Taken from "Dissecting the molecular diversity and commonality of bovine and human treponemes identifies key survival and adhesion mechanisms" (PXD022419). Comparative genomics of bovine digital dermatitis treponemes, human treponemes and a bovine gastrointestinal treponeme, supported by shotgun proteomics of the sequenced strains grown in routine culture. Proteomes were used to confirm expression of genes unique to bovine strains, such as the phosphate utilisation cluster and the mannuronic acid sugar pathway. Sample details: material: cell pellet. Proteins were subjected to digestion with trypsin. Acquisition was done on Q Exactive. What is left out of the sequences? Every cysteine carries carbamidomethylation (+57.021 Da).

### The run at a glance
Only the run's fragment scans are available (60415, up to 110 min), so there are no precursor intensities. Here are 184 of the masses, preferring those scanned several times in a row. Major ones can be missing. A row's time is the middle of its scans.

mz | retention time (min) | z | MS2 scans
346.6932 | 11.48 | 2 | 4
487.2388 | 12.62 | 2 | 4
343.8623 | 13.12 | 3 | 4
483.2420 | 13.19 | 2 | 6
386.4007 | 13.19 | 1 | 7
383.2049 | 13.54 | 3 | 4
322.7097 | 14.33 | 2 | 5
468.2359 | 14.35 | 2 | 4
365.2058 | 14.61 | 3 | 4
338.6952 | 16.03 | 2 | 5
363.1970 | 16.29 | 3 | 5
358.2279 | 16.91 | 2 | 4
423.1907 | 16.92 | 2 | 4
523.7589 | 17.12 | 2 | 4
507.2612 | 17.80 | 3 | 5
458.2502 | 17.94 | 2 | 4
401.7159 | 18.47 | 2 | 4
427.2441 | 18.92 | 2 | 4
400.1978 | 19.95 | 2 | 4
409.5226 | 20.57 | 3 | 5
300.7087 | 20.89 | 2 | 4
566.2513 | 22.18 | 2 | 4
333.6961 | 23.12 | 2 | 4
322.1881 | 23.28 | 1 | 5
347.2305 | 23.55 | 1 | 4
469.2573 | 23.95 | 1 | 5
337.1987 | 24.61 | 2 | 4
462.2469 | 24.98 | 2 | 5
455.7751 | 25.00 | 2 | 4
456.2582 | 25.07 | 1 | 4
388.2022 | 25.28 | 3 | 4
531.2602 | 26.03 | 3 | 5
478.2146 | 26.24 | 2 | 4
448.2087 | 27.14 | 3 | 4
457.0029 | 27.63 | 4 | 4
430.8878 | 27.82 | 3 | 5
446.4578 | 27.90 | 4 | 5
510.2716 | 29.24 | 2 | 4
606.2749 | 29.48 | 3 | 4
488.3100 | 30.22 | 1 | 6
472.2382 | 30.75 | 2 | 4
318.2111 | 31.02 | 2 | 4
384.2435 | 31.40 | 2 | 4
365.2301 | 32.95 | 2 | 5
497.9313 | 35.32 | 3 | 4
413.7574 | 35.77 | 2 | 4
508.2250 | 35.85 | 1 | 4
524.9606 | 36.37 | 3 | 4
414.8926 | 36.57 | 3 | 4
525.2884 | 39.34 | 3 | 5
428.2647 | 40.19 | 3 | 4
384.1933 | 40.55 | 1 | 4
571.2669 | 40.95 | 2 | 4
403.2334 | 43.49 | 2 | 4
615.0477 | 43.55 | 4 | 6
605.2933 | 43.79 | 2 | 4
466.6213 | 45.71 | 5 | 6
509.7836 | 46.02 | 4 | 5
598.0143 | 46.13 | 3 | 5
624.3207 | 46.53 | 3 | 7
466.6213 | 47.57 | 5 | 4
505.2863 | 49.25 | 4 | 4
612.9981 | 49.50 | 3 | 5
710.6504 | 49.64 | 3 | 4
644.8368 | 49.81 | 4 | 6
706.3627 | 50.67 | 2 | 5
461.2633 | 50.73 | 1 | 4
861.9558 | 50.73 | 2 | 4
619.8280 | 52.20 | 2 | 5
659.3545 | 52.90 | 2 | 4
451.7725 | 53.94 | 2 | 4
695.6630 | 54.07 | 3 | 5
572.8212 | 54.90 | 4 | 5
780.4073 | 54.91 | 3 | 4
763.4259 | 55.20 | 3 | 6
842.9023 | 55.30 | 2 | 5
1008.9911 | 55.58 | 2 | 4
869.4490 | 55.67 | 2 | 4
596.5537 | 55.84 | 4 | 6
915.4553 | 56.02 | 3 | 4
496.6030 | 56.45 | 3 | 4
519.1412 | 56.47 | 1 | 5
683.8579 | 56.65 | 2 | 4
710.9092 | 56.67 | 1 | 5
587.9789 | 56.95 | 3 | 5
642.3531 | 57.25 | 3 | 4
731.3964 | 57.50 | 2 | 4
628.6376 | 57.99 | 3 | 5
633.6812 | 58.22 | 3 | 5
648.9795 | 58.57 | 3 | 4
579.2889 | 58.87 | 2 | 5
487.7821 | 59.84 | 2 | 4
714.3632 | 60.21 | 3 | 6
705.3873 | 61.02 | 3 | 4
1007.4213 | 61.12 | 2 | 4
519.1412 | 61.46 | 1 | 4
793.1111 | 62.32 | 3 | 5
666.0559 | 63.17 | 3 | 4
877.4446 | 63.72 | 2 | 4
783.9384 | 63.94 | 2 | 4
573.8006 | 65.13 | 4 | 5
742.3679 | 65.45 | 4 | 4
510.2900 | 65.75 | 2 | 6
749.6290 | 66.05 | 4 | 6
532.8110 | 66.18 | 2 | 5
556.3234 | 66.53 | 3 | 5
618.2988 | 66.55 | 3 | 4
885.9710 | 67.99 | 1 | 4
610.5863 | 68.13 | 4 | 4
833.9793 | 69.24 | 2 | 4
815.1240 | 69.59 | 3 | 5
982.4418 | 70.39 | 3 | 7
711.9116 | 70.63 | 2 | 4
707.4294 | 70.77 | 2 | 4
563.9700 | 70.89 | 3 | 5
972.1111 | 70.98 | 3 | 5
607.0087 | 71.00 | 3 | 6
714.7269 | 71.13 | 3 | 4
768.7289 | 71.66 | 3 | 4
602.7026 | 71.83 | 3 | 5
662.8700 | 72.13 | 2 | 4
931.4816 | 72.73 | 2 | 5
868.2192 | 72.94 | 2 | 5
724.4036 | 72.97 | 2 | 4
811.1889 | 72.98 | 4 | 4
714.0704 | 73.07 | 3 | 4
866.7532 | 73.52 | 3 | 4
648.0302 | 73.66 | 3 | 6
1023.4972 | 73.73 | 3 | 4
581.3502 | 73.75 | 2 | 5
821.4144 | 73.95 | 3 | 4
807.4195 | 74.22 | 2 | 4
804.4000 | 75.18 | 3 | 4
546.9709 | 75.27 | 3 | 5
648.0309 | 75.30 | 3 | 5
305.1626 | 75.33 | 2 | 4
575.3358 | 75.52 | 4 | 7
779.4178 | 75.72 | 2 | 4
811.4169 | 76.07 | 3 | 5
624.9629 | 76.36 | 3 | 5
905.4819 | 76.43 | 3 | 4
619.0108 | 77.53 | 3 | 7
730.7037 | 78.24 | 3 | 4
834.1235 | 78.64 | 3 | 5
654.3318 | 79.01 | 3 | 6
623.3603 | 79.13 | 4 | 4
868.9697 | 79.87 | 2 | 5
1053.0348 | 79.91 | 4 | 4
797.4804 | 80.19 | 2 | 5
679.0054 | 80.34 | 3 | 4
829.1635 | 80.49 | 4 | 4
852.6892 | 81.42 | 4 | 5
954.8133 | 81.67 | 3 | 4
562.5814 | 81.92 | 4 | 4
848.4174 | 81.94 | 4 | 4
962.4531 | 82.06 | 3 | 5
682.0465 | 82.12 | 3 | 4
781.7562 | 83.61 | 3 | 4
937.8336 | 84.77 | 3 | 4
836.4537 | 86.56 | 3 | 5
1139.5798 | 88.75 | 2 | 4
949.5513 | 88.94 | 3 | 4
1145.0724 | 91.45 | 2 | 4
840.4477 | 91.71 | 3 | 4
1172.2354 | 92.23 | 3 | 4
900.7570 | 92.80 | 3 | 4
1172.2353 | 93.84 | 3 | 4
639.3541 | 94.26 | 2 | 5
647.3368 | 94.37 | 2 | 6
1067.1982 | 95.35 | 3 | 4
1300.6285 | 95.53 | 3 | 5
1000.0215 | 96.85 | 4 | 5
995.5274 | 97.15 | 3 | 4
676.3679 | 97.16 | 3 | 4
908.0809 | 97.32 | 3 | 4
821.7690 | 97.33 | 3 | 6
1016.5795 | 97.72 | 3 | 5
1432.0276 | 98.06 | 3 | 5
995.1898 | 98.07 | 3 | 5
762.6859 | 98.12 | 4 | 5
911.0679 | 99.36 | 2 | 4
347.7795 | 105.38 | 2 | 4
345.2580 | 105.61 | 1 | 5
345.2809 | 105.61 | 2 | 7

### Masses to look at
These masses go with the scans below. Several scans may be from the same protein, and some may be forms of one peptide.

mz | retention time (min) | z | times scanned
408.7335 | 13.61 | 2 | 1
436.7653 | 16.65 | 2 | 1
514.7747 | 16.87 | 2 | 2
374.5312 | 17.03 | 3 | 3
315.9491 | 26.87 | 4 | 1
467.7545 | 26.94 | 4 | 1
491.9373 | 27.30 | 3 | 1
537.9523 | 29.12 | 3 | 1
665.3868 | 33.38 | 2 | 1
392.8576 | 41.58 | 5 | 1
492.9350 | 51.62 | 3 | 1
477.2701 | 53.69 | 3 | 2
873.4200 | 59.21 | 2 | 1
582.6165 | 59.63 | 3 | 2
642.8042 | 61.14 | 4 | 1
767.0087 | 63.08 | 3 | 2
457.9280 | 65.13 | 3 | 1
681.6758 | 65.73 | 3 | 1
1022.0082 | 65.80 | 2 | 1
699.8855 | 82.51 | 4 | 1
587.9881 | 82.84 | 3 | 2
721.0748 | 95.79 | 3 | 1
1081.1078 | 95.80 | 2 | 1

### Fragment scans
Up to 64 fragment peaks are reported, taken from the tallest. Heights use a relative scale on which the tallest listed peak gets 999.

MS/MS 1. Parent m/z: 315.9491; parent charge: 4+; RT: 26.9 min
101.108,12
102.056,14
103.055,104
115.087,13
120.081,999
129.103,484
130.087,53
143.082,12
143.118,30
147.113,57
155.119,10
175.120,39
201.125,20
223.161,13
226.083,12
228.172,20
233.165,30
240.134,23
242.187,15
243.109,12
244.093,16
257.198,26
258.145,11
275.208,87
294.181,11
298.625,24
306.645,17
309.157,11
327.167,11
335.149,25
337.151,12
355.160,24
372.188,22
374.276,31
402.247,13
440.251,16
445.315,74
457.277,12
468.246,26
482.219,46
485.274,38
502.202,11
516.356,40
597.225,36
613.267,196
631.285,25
Best hit: FIKENLAAVKK
Match confidence: confident, 99%
Peak labels:
- 120.081: Imm-F
- 129.103: y1-18
- 275.208: y2
- 445.315: y4
- 147.113: y1
- 130.087: y1-17
- 516.356: y5
- 485.274: b9-17^2
- 374.276: y3
- 233.165: a2
- 257.198: y2-18
- 240.134: int KE-18
- 372.188: int KEN
- 228.172: int VK
- 244.093: int EN
- 242.187: int IK
- 102.056: Imm-E
- 223.161: y4^2
- 115.087: int AA-28
- 101.108: Imm-K
- 226.083: int EN-18
- 143.082: int AA
- 258.145: int KE

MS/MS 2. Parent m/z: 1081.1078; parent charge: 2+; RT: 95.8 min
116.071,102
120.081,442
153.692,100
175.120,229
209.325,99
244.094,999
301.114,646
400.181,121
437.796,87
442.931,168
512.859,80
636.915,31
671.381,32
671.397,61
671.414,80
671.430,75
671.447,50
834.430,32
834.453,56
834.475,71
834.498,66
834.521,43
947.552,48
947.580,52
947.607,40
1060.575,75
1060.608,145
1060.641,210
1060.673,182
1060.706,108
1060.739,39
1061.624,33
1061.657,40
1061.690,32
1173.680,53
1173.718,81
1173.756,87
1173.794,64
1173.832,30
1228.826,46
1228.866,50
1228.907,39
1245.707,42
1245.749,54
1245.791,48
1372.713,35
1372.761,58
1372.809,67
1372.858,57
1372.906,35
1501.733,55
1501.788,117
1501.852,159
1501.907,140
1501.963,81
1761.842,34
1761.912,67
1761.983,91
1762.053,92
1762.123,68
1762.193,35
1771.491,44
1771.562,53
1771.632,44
Best hit: NEGVFLEQALILYGLNVLR
Match confidence: confident, 99%
Peak labels:
- 244.094: b2
- 301.114: b3
- 120.081: Imm-F
- 175.120: y1
- 1060.641: y9
- 1501.852: y13
- 400.181: b4
- 1762.053: y15
- 1173.718: y10
- 671.414: y6
- 834.475: y7
- 1372.809: y12
- 947.580: y8

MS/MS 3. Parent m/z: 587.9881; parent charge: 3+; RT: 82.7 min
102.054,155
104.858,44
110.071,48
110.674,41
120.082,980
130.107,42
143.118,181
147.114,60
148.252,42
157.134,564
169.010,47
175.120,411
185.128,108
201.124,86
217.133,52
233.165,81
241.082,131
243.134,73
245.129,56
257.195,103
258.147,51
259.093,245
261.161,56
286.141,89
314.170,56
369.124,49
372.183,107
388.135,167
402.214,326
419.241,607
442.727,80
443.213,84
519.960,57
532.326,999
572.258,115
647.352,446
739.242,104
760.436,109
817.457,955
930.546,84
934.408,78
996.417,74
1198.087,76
Best hit: AIEEELFIGLDIPFR
Match confidence: confident, 99%
Peak labels:
- 532.326: y4
- 120.082: Imm-F
- 817.457: y7
- 419.241: y3
- 157.134: a2
- 647.352: y5
- 175.120: y1
- 402.214: y3-17
- 259.093: int EE
- 388.135: int EEE
- 102.054: Imm-E
- 241.082: int EE-18
- 572.258: b5
- 760.436: y6
- 185.128: b2
- 286.141: int GLD
- 443.213: b4
- 930.546: y8
- 233.165: int LF-28
- 243.134: int IE
- 245.129: int PF
- 314.170: b3
- 261.161: int LF
- 217.133: int PF-28

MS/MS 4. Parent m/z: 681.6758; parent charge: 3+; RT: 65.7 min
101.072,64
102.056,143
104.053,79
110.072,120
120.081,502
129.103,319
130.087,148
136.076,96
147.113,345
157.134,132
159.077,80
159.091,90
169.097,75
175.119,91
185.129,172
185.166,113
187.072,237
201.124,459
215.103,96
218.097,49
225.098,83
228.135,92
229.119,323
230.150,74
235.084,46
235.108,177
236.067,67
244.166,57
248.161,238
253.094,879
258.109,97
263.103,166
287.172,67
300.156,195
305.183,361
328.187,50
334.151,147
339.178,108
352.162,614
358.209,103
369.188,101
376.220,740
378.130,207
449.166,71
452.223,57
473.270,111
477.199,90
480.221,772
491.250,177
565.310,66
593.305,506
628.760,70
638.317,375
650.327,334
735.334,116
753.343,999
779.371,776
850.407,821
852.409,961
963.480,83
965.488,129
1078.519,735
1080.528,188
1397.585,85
Best hit: DHVQLGEALDIVDFDAGTK
Match confidence: confident, 99%
Peak labels:
- 753.343: y7
- 852.409: y8
- 253.094: b2
- 850.407: b8
- 779.371: b7
- 480.221: b4
- 376.220: y4
- 1078.519: b10
- 352.162: b3
- 593.305: b5
- 120.081: Imm-F
- 201.124: int LD-28
- 638.317: y6
- 305.183: y3
- 147.113: y1
- 650.327: b6
- 229.119: int LD
- 129.103: y1-18
- 248.161: y2
- 187.072: int GE
- 378.130: int DFD
- 300.156: int LGE
- 1080.528: y10
- 235.108: int DF-28
- 491.250: y5
- 185.129: int AL
- 263.103: int DF
- 130.087: y1-17
- 334.151: b3-18
- 102.056: Imm-E
- 157.134: int AL-28
- 965.488: y9
- 110.072: Imm-H
- 735.334: y7-18
- 358.209: y4-18
- 258.109: int GEA
- 215.103: int VD
- 228.135: int VQ
- 477.199: int VDFD
- 225.098: a2
- 159.077: int GT
- 230.150: y2-18
- 449.166: int DFDA
- 287.172: y3-18
- 565.310: a5
- 101.072: Imm-Q
- 452.223: a4
- 328.187: int DIV
- 235.084: b2-18

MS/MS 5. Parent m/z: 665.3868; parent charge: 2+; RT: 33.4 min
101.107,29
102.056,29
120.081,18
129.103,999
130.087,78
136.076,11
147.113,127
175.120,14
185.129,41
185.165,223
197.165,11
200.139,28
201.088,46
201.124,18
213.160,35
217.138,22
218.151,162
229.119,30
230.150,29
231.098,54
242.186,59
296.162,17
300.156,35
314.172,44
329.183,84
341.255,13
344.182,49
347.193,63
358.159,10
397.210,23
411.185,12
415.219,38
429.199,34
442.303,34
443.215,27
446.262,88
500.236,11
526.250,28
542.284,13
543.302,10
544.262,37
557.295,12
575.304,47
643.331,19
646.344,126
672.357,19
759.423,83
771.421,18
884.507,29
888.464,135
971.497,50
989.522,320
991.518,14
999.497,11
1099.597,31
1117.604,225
Best hit: VLKTEIAEVEAK
Match confidence: confident, 99%
Peak labels:
- 129.103: y1-18
- 989.522: y9
- 1117.604: y10
- 185.165: a2
- 218.151: y2
- 888.464: y8
- 147.113: y1
- 646.344: y6
- 446.262: y4
- 329.183: y3-18
- 759.423: y7
- 130.087: y1-17
- 347.193: y3
- 242.186: int LK
- 231.098: int TE
- 971.497: y9-18
- 344.182: int TEI
- 575.304: y5
- 201.088: int AE
- 314.172: int EIA
- 185.129: int IA
- 415.219: int TEIA
- 300.156: int AEV
- 213.160: b2
- 442.303: b4
- 429.199: int AEVE
- 1099.597: y10-18
- 229.119: int EV
- 101.107: Imm-K
- 884.507: b8
- 230.150: int KT
- 102.056: Imm-E
- 200.139: y2-18
- 443.215: int EIAE
- 201.124: y2-17
- 296.162: int EIA-18
- 341.255: b3
- 557.295: y5-18
- 358.159: int EVE

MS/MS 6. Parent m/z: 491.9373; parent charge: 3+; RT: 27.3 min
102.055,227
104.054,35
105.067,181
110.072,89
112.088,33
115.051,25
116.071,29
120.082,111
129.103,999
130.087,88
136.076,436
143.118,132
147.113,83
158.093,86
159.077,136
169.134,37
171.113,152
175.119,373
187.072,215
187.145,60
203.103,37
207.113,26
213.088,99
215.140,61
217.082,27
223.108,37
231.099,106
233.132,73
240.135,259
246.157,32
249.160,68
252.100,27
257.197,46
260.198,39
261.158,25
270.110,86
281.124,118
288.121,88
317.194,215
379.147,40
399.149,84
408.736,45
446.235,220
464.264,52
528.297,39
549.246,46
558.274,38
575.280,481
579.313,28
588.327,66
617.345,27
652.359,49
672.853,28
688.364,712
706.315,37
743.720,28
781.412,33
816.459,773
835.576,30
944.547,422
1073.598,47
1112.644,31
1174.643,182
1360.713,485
Best hit: LGETEKKLEEAAR
Match confidence: confident, 99%
Peak labels:
- 816.459: y7
- 688.364: y6
- 1360.713: y12
- 575.280: y5
- 944.547: y8
- 175.119: y1
- 102.055: Imm-E
- 446.235: y4
- 317.194: y3
- 187.072: int GE
- 1174.643: y10
- 171.113: b2
- 159.077: int GE-28
- 143.118: a2
- 231.099: int ET
- 213.088: int ET-18
- 288.121: int GET
- 270.110: int GET-18
- 158.093: y1-17
- 464.264: y8-17^2
- 1073.598: y9
- 257.197: int KK
- 408.736: y7^2
- 528.297: y9-18^2
- 203.103: int ET-28
- 112.088: Imm-R-17
- 246.157: y2
- 579.313: b10^2

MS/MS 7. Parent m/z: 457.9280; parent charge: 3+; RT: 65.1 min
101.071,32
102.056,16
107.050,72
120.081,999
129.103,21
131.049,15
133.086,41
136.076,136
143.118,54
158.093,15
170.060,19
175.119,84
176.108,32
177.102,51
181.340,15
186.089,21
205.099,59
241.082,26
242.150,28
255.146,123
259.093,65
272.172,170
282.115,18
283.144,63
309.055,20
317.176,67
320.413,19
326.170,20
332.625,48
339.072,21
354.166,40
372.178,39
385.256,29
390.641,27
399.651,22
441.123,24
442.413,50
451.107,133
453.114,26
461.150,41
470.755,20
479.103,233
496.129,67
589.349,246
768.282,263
Best hit: EEILQGIGFIPR
Match confidence: confident, 99%
Peak labels:
- 120.081: Imm-F
- 589.349: y5
- 272.172: y2
- 255.146: y2-17
- 175.119: y1
- 259.093: b2
- 205.099: int GF
- 177.102: int GF-28
- 354.166: b3-18
- 372.178: b3
- 101.071: Imm-Q
- 385.256: y3
- 242.150: int LQ
- 241.082: b2-18
- 186.089: int QG
- 102.056: a1
- 158.093: y1-17

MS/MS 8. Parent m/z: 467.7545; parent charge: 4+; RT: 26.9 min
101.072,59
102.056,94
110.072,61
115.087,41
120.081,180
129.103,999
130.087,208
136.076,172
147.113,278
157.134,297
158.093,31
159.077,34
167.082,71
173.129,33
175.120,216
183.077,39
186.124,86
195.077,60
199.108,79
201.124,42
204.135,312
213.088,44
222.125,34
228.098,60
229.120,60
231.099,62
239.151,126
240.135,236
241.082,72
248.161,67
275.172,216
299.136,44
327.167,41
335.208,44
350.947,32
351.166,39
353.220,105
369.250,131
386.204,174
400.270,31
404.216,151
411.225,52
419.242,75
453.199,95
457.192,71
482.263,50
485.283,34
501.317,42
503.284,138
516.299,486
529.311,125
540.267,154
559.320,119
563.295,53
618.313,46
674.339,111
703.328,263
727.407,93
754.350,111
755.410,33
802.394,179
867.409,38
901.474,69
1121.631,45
Best hit: QKLEPEERNQLVEAGK
Match confidence: fairly confident, 90%
Peak labels:
- 129.103: y1-18
- 204.135: y2
- 147.113: y1
- 240.135: b2-17
- 275.172: y3
- 130.087: y1-17
- 386.204: y4-18
- 404.216: y4
- 503.284: y5
- 239.151: b2-18
- 754.350: int PEERNQ
- 353.220: b3-17
- 102.056: Imm-E
- 727.407: y7-17
- 186.124: y2-18
- 101.072: a1
- 482.263: b4-17

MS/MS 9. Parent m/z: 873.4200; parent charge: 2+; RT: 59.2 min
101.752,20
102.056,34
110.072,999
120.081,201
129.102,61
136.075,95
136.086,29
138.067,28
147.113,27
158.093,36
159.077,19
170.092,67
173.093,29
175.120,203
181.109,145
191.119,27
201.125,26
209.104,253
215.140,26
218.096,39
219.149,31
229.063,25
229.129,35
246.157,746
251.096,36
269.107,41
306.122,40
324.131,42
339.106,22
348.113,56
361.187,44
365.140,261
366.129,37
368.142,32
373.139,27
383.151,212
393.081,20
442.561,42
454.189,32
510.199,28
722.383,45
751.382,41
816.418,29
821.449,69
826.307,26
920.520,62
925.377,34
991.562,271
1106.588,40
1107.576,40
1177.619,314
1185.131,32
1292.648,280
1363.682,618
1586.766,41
Best hit: NMHADADAVVTLFDAR
Match confidence: confident, 99%
Peak labels:
- 110.072: Imm-H
- 246.157: y2
- 1363.682: y13
- 1177.619: y11
- 1292.648: y12
- 991.562: y9
- 365.140: b3-18
- 209.104: int HA
- 383.151: b3
- 175.120: y1
- 120.081: Imm-F
- 181.109: int HA-28
- 821.449: y7
- 920.520: y8
- 722.383: y6
- 361.187: y3
- 324.131: int HAD
- 269.107: int MH
- 1106.588: y10
- 218.096: a2
- 366.129: b3-17
- 158.093: y1-17
- 229.129: y2-17
- 925.377: b9
- 454.189: b4
- 215.140: int TL
- 201.125: int VT
- 826.307: b8
- 229.063: b2-17

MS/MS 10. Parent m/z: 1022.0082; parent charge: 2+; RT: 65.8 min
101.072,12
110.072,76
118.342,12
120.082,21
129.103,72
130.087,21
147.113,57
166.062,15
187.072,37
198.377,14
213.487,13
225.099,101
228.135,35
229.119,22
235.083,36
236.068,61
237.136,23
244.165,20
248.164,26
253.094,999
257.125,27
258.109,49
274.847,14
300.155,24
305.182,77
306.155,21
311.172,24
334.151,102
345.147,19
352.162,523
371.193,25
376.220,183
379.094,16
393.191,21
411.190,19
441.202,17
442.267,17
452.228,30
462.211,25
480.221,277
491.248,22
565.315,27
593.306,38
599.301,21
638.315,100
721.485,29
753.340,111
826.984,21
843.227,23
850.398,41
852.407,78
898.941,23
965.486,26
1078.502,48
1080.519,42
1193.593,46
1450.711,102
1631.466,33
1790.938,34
The same neutral mass as scan 4, in a different charge state and at about the same time. The peaks in common include scan 4's y3, y4, y5, y6, y7, y8, y9 and y10.
Best hit: DHVQLGEALDIVDFDAGTK
Match confidence: confident, 99%
Peak labels:
- 253.094: b2
- 352.162: b3
- 480.221: b4
- 376.220: y4
- 753.340: y7
- 334.151: b3-18
- 1450.711: y14
- 225.099: a2
- 638.315: y6
- 852.407: y8
- 305.182: y3
- 110.072: Imm-H
- 129.103: y1-18
- 147.113: y1
- 258.109: int GEA
- 1078.502: b10
- 1193.593: y11
- 1080.519: y10
- 850.398: b8
- 593.306: b5
- 187.072: int GE
- 235.083: b2-18
- 228.135: int VQ
- 1790.938: y17
- 452.228: a4
- 965.486: y9
- 248.164: y2
- 462.211: b4-18
- 371.193: int LGEA
- 300.155: int LGE
- 237.136: int HV
- 229.119: int LD
- 491.248: y5
- 130.087: y1-17
- 120.082: Imm-F
- 101.072: Imm-Q

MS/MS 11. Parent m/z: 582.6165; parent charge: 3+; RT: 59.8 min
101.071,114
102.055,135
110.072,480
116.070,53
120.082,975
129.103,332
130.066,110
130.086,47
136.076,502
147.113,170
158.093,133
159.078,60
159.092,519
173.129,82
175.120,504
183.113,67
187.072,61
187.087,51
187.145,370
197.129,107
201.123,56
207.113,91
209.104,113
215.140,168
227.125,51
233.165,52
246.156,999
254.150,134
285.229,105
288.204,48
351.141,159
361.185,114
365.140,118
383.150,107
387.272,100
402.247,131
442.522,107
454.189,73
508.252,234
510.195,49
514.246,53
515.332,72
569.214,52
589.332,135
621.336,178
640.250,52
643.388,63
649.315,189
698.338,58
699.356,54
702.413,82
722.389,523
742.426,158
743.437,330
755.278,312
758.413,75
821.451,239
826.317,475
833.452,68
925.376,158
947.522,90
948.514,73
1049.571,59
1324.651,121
The same neutral mass as scan 9, in a different charge state. Shared peaks include that scan's b4, b8, b9, y1, y2, y3, y6 and y7.
Best hit: NMHADADAVVTLFDAR
Match confidence: confident, 99%
Peak labels:
- 246.156: y2
- 120.082: Imm-F
- 722.389: y6
- 175.120: y1
- 110.072: Imm-H
- 826.317: b8
- 187.145: int TL-28
- 755.278: b7
- 821.451: y7
- 508.252: y4
- 621.336: y5
- 215.140: int TL
- 925.376: b9
- 158.093: y1-17
- 365.140: b3-18
- 361.185: y3
- 209.104: int HA
- 383.150: b3
- 197.129: int TL-18
- 173.129: int VT-28
- 454.189: b4
- 183.113: int VT-18
- 187.072: int AD
- 159.078: int AD-28
- 201.123: int VT
- 640.250: b6
- 569.214: b5

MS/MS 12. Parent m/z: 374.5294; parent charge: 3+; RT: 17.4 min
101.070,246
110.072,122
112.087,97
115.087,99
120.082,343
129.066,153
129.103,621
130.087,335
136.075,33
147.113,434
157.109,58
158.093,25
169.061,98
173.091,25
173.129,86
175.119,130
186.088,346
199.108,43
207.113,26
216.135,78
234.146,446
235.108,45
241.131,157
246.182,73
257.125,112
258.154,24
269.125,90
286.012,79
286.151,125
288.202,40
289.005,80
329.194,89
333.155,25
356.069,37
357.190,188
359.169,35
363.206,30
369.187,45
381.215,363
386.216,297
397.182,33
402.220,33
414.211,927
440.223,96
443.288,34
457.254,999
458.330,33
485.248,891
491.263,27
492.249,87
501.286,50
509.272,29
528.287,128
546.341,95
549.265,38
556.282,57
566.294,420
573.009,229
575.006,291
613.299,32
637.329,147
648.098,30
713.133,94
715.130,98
Best hit: REAGAAGQFSK
Match confidence: confident, 99%
Peak labels:
- 457.254: a5
- 414.211: b4
- 485.248: b5
- 129.103: y1-18
- 234.146: y2
- 147.113: y1
- 566.294: y5
- 381.215: y3
- 186.088: int GQ
- 120.082: Imm-F
- 130.087: y1-17
- 386.216: a4
- 101.070: Imm-Q
- 357.190: b3
- 129.066: int AG
- 637.329: y6
- 528.287: a6
- 286.151: b2
- 257.125: int AGQ
- 112.087: Imm-R-17
- 269.125: b2-17
- 329.194: a3
- 492.249: y4-17
- 216.135: y2-18
- 556.282: b6
- 235.108: int FS
- 549.265: y5-17
- 397.182: b4-17
- 613.299: b7
- 363.206: y3-18
- 509.272: y4
- 491.263: y4-18
- 207.113: int FS-28
- 333.155: int GQF
- 158.093: int GQ-28
- 258.154: a2

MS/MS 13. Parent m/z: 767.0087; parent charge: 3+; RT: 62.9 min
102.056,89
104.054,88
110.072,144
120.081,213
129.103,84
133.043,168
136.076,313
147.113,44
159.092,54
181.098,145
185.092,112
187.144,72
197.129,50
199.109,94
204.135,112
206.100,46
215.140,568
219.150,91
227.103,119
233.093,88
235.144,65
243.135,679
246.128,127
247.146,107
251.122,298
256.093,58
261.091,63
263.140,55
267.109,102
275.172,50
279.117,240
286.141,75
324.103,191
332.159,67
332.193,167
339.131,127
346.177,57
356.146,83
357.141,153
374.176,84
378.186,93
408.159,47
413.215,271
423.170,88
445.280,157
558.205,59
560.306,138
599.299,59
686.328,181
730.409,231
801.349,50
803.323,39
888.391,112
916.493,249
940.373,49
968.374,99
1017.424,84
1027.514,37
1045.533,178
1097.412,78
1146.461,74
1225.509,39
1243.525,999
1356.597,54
Best hit: LEMFVYCLPEESDSWHEK
Match confidence: confident, 99%
Peak labels:
- 1243.525: y10
- 243.135: b2
- 215.140: a2
- 136.076: Imm-Y
- 251.122: int MF-28
- 413.215: y3
- 279.117: int MF
- 120.081: Imm-F
- 324.103: int YC
- 686.328: y5
- 133.043: Imm-C(cam)
- 110.072: Imm-H
- 227.103: int PE
- 888.391: y7
- 247.146: int FV
- 267.109: int HE
- 199.109: int PE-28
- 378.186: int MFV
- 219.150: int FV-28
- 102.056: Imm-E
- 104.054: Imm-M
- 423.170: int VYC
- 129.103: y1-18
- 374.176: b3
- 1017.424: y8
- 356.146: int PEE
- 1146.461: y9
- 235.144: int VY-28
- 261.091: int EM
- 599.299: y4
- 558.205: int PEESD
- 346.177: a3
- 263.140: int VY
- 159.092: Imm-W
- 1356.597: y11
- 801.349: y6
- 408.159: int EMF
- 147.113: y1
- 1225.509: y10-18
Probably mixed in: GDTTLEWGIDLGAGK (2+), giving y2 204.135, y3 275.172, y4 332.193, y5 445.280, y6 560.306, y8 730.409, y9 916.493, y10 1045.533

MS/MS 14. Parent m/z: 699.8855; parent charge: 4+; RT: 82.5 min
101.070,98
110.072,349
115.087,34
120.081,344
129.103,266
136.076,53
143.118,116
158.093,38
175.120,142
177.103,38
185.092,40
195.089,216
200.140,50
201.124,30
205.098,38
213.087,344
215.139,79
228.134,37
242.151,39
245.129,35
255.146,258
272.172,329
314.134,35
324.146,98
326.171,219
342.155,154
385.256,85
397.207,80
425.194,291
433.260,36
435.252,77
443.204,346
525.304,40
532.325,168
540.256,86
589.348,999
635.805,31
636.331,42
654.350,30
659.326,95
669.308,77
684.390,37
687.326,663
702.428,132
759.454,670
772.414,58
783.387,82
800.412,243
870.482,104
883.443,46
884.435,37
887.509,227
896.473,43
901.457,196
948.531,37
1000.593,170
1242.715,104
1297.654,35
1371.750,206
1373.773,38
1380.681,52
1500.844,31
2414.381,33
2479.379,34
Relative to scan 7, this peptide measures about 1424.75 Da heavier. The peaks in common include that scan's y1, y2, y3 and y5.
Best hit: HGFTPFITPDIAKEEILQGIGFIPR
Match confidence: confident, 99%
Peak labels:
- 589.348: y5
- 759.454: y7
- 687.326: b6
- 110.072: Imm-H
- 443.204: b4
- 120.081: Imm-F
- 213.087: int PD
- 272.172: y2
- 425.194: b4-18
- 255.146: y2-17
- 800.412: b7
- 887.509: y8
- 326.171: int PDI
- 195.089: b2
- 1371.750: y12
- 901.457: b8
- 1000.593: y9
- 532.325: y4
- 342.155: b3
- 175.120: y1
- 702.428: y6
- 870.482: y8-17
- 1242.715: y11
- 324.146: b3-18
- 101.070: Imm-Q
- 659.326: a6
- 540.256: b5
- 385.256: y3
- 397.207: int PDIA
- 215.139: int IT
- 669.308: b6-18
- 772.414: a7
- 200.140: int AK
- 883.443: b8-18
- 525.304: int PDIAK
- 185.092: int PD-28
- 242.151: int LQ
- 158.093: y1-17
- 177.103: int GF-28
- 205.098: int GF
- 228.134: int GIG
- 948.531: y17^2
- 245.129: int PF
- 1297.654: b12
- 314.134: int TPD
- 654.350: int PDIAKE

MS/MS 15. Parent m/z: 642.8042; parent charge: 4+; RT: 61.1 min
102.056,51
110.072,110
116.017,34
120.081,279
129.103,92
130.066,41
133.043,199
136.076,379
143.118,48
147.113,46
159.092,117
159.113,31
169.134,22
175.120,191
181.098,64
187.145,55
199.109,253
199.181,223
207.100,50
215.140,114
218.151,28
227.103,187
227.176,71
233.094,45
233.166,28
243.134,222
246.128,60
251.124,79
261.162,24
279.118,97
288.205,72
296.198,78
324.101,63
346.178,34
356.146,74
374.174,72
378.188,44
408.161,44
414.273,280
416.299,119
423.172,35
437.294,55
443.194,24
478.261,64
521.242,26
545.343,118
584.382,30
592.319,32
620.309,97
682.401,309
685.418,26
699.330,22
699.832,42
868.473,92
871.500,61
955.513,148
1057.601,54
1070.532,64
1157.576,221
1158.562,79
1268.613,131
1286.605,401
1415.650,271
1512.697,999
Compared with scan 13, this peptide measures about 269.18 Da heavier. The peaks in common include scan 13's b2 and b3. Shifted by that mass: that scan's y1 to 416.299 (y3 here), y3 to 682.401 (y5 here), y4 to 868.473 (y6 here), y5 to 955.513 (y7 here), y6 to 1070.532 (y8 here).
Best hit: LEMFVYCLPEESDSWHEKLR
Match confidence: confident, 99%
Peak labels:
- 1512.697: y12
- 1286.605: y10
- 136.076: Imm-Y
- 682.401: y5
- 120.081: Imm-F
- 1415.650: y11
- 199.109: int PE-28
- 243.134: b2
- 1157.576: y9
- 133.043: Imm-C(cam)
- 175.120: y1
- 227.103: int PE
- 955.513: y7
- 1268.613: y10-18
- 416.299: y3
- 545.343: y4
- 159.092: Imm-W
- 215.140: a2
- 110.072: Imm-H
- 279.118: int MF
- 620.309: b5
- 868.473: y6
- 251.124: int MF-28
- 356.146: int PEE
- 288.205: y2
- 374.174: b3
- 478.261: y7^2
- 1070.532: y8
- 324.101: int YC
- 102.056: Imm-E
- 378.188: int MFV
- 408.161: int EMF
- 423.172: int VYC
- 346.178: a3
- 592.319: a5
- 521.242: b4
- 699.330: y11-18^2
Probably mixed in: IISVWTGIPVAK (2+), giving y1 147.113, y2 218.151, b2 227.176, y4 414.273, y6 584.382, y8 871.500, y10 1057.601

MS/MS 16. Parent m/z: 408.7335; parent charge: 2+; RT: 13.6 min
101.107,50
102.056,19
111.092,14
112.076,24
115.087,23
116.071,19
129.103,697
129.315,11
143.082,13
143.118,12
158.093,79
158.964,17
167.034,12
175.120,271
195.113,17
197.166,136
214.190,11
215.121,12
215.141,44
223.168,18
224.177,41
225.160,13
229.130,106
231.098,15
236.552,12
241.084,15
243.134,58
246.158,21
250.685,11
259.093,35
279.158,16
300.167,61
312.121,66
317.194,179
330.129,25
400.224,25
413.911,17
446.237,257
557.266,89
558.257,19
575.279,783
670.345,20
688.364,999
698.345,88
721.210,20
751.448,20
Against scan 6, the neutral mass is about 657.34 Da lighter. Recurring here: that scan's y1, y2, y3, y4, y5 and y6.
Best hit: KLEEAAR
Match confidence: confident, 99%
Peak labels:
- 688.364: y6
- 575.279: y5
- 175.120: y1
- 446.237: y4
- 317.194: y3
- 229.130: y2-17
- 557.266: y5-18
- 158.093: y1-17
- 312.121: int EEA-18
- 300.167: y3-17
- 243.134: int LE
- 101.107: a1
- 215.141: int LE-28
- 224.177: b2-18
- 259.093: int EE
- 400.224: p-17^2
- 330.129: int EEA
- 115.087: int AA-28
- 246.158: y2
- 558.257: y5-17
- 102.056: Imm-E
- 231.098: int EE-28
- 241.084: int EE-18
- 225.160: b2-17
- 143.082: int AA
- 214.190: a2

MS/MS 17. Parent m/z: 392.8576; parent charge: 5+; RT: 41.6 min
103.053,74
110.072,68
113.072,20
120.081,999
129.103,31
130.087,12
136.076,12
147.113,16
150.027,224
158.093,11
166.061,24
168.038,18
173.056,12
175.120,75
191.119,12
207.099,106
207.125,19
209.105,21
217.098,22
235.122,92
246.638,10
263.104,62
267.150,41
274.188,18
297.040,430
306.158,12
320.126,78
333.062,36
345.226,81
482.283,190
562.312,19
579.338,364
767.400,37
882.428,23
Best hit: not identified
Part of the spectrum fits: FFDGMPHAVR (3+), giving y1 175.120, y2 274.188, y3 345.226, y4 482.283, y5 579.338, y7 767.400, y8 882.428

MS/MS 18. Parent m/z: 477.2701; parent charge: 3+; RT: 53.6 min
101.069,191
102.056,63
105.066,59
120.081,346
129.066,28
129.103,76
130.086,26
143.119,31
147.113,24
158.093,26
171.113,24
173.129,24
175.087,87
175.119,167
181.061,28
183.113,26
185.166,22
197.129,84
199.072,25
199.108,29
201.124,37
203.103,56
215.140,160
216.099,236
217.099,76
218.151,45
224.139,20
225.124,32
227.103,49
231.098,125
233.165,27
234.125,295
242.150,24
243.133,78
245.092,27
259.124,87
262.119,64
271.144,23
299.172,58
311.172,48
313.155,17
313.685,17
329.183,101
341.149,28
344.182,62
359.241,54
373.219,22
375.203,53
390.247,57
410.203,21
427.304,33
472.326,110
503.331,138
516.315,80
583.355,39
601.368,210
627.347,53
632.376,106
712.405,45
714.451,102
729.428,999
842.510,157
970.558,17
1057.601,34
Best hit: TELVTELQGLQAK
Match confidence: fairly confident, 90%
Peak labels:
- 231.098: b2
- 329.183: y3-17
- 516.315: y5
- 129.103: y1-18
- 102.056: Imm-E
- 344.182: b3
- 203.103: a2
- 627.347: y6-17
- 218.151: y2
- 201.124: y2-17
- 130.086: y1-17
- 147.113: y1
Probably mixed in: NFLSQLPELSKR (3+), giving y1 175.119, b2 262.119, b3 375.203, y3 390.247, y4 503.331, y5 632.376, y6 729.428, y7 842.510, y9 1057.601

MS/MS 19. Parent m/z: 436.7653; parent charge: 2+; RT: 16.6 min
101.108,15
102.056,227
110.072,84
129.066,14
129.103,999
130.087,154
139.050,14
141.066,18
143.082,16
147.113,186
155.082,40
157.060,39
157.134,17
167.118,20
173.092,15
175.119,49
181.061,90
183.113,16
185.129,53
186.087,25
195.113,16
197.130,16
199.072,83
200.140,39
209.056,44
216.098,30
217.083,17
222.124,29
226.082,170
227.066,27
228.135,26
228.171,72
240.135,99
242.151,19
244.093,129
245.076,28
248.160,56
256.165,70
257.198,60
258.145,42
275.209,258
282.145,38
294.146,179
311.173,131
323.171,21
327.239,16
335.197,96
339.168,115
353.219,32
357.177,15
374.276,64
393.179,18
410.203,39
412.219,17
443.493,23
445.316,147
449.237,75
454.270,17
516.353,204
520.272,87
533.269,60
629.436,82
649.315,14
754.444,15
Against scan 1, this peptide measures about 388.25 Da lighter. Recurring here: scan 1's y1, y2, y3, y4 and y5.
Best hit: ENLAAVKK
Match confidence: confident, 99%
Peak labels:
- 129.103: y1-18
- 275.209: y2
- 102.056: a1
- 516.353: y5
- 147.113: y1
- 226.082: b2-18
- 130.087: y1-17
- 445.316: y4
- 244.093: b2
- 339.168: b3-18
- 629.436: y6
- 256.165: int LAA
- 374.276: y3
- 257.198: y2-18
- 410.203: b4-18
- 216.098: a2
- 227.066: b2-17
- 242.151: int AAV
- 101.108: Imm-K
- 357.177: b3

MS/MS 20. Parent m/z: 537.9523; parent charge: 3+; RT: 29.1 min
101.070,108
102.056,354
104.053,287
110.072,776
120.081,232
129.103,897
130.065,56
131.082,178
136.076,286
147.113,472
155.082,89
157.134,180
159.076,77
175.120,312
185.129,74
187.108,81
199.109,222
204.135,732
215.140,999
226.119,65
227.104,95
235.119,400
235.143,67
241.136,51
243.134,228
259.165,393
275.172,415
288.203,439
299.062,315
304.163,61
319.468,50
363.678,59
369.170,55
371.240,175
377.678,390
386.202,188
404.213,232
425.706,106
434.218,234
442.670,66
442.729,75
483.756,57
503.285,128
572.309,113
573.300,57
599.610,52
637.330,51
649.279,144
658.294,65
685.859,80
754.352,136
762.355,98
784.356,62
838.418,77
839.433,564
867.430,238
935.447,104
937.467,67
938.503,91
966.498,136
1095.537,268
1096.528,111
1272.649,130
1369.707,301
Relative to scan 8, this peptide measures about 256.15 Da lighter. Recurring here: that scan's y1, y2, y3, y4 and y5.
Best hit: LEPEERNQLVEAGK
Match confidence: confident, 99%
Peak labels:
- 215.140: a2
- 129.103: y1-18
- 204.135: y2
- 147.113: y1
- 275.172: y3
- 102.056: Imm-E
- 1369.707: y12
- 404.213: y4
- 243.134: b2
- 386.202: y4-18
- 754.352: int PEERNQ
- 1272.649: y11
- 503.285: y5
- 572.309: y10^2
- 101.070: Imm-Q
- 425.706: b7-18^2
- 187.108: y2-17

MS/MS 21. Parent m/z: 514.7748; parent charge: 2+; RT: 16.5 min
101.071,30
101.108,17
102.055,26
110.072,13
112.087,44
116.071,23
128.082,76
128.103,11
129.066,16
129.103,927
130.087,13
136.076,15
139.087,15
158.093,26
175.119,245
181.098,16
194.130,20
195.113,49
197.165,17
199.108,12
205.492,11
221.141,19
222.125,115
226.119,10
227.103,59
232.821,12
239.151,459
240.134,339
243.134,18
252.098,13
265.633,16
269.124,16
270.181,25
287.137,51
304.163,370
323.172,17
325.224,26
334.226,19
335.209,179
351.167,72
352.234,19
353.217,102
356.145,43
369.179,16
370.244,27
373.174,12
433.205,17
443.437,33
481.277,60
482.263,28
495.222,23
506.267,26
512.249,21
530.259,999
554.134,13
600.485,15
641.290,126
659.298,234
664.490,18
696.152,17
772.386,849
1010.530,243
Best hit: QKLEPEER
Match confidence: confident, 99%
Peak labels:
- 530.259: y4
- 772.386: y6
- 239.151: b2-18
- 304.163: y2
- 240.134: b2-17
- 175.119: y1
- 659.298: y5
- 641.290: y5-18
- 353.217: b3-17
- 481.277: b4-18
- 227.103: int EP
- 287.137: y2-17
- 112.087: Imm-R-17
- 356.145: int EPE
- 101.071: a1
- 482.263: b4-17
- 370.244: b3
- 102.055: Imm-E
- 158.093: y1-17
- 512.249: y4-18
- 352.234: b3-18
- 243.134: int LE
- 433.205: y3
- 101.108: Imm-K
- 265.633: y4^2
- 199.108: int EP-28

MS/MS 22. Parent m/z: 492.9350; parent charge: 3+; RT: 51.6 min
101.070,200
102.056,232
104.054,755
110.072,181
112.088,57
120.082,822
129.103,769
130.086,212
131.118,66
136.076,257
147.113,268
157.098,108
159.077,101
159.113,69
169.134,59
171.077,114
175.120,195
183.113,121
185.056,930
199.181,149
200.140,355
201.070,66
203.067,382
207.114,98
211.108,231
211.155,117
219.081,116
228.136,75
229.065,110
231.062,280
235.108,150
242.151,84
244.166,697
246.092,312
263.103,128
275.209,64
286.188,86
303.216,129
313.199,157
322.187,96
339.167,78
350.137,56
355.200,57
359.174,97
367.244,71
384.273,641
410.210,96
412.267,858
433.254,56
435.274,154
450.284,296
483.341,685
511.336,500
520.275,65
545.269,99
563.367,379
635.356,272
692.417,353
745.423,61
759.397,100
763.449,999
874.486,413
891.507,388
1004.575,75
Best hit: RVGVVPSFDFEPK
Match confidence: confident, 99%
Peak labels:
- 412.267: b4
- 120.082: Imm-F
- 129.103: y1-18
- 244.166: y2
- 483.341: a5
- 384.273: a4
- 511.336: b5
- 147.113: y1
- 102.056: Imm-E
- 130.086: y1-17
- 313.199: b3
- 520.275: y4
- 112.088: Imm-R-17
- 355.200: y3-18
- 350.137: int SFD
Probably mixed in: DDMNLQAELFRK (3+), giving b2 231.062, y2 303.216, y3 450.284, y4 563.367, y6 763.449, y7 891.507

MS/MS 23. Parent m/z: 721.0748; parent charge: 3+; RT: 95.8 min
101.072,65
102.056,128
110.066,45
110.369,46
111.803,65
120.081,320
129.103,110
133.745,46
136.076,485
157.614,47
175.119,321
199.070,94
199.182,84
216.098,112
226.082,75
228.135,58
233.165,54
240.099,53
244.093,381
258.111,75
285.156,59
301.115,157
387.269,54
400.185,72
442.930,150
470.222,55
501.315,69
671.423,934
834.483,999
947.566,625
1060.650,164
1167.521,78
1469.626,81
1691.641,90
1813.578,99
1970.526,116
Same neutral mass as scan 2, in a different charge state and at about the same time. Recurring here: that scan's b2, b3, b4, y1, y6, y7, y8 and y9.
Best hit: NEGVFLEQALILYGLNVLR
Match confidence: confident, 99%
Peak labels:
- 834.483: y7
- 671.423: y6
- 947.566: y8
- 136.076: Imm-Y
- 244.093: b2
- 175.119: y1
- 120.081: Imm-F
- 1060.650: y9
- 301.115: b3
- 102.056: Imm-E
- 216.098: a2
- 258.111: int EQ
- 226.082: b2-18
- 400.185: b4
- 501.315: y4
- 101.072: Imm-Q
- 285.156: int GLN
- 228.135: int LN
- 387.269: y3
- 240.099: int EQ-18

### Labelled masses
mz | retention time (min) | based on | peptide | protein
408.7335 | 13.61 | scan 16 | KLEEAAR | serS
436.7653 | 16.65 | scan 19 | ENLAAVKK | serS
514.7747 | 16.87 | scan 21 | QKLEPEER | serS
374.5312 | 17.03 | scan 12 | REAGAAGQFSK | serS
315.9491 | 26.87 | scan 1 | FIKENLAAVKK | serS
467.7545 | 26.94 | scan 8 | QKLEPEERNQLVEAGK | serS
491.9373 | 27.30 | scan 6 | LGETEKKLEEAAR | serS
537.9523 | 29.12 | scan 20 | LEPEERNQLVEAGK | serS
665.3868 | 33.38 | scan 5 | VLKTEIAEVEAK | serS
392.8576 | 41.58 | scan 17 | unknown | -
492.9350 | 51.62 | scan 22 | RVGVVPSFDFEPK | serS
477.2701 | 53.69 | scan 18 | TELVTELQGLQAK | serS
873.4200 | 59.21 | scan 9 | NMHADADAVVTLFDAR | serS
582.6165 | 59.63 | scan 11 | NMHADADAVVTLFDAR | serS
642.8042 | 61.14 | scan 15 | LEMFVYCLPEESDSWHEKLR | serS
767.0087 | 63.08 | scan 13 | LEMFVYCLPEESDSWHEK | serS
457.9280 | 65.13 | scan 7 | EEILQGIGFIPR | serS
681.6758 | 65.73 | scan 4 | DHVQLGEALDIVDFDAGTK | serS
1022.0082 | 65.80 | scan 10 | DHVQLGEALDIVDFDAGTK | serS
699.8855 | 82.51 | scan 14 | HGFTPFITPDIAKEEILQGIGFIPR | serS
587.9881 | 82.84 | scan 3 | AIEEELFIGLDIPFR | serS
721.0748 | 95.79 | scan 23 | NEGVFLEQALILYGLNVLR | serS
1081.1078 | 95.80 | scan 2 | NEGVFLEQALILYGLNVLR | serS

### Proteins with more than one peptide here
- Scans 1, 2, 3, 4, 5, 6, 7, 8, 9, 10, 11, 12, 13, 14, 15, 16, 18, 19, 20, 21, 22 and 23: 19 peptides of Serine--tRNA ligase (serS, A0A0B7GRK3, Treponema phagedenis). These scans cover residues 10-20, 26-54, 64-104, 128-159, 170-188, 190-214, 265-275 and 286-320 of its 429 residues.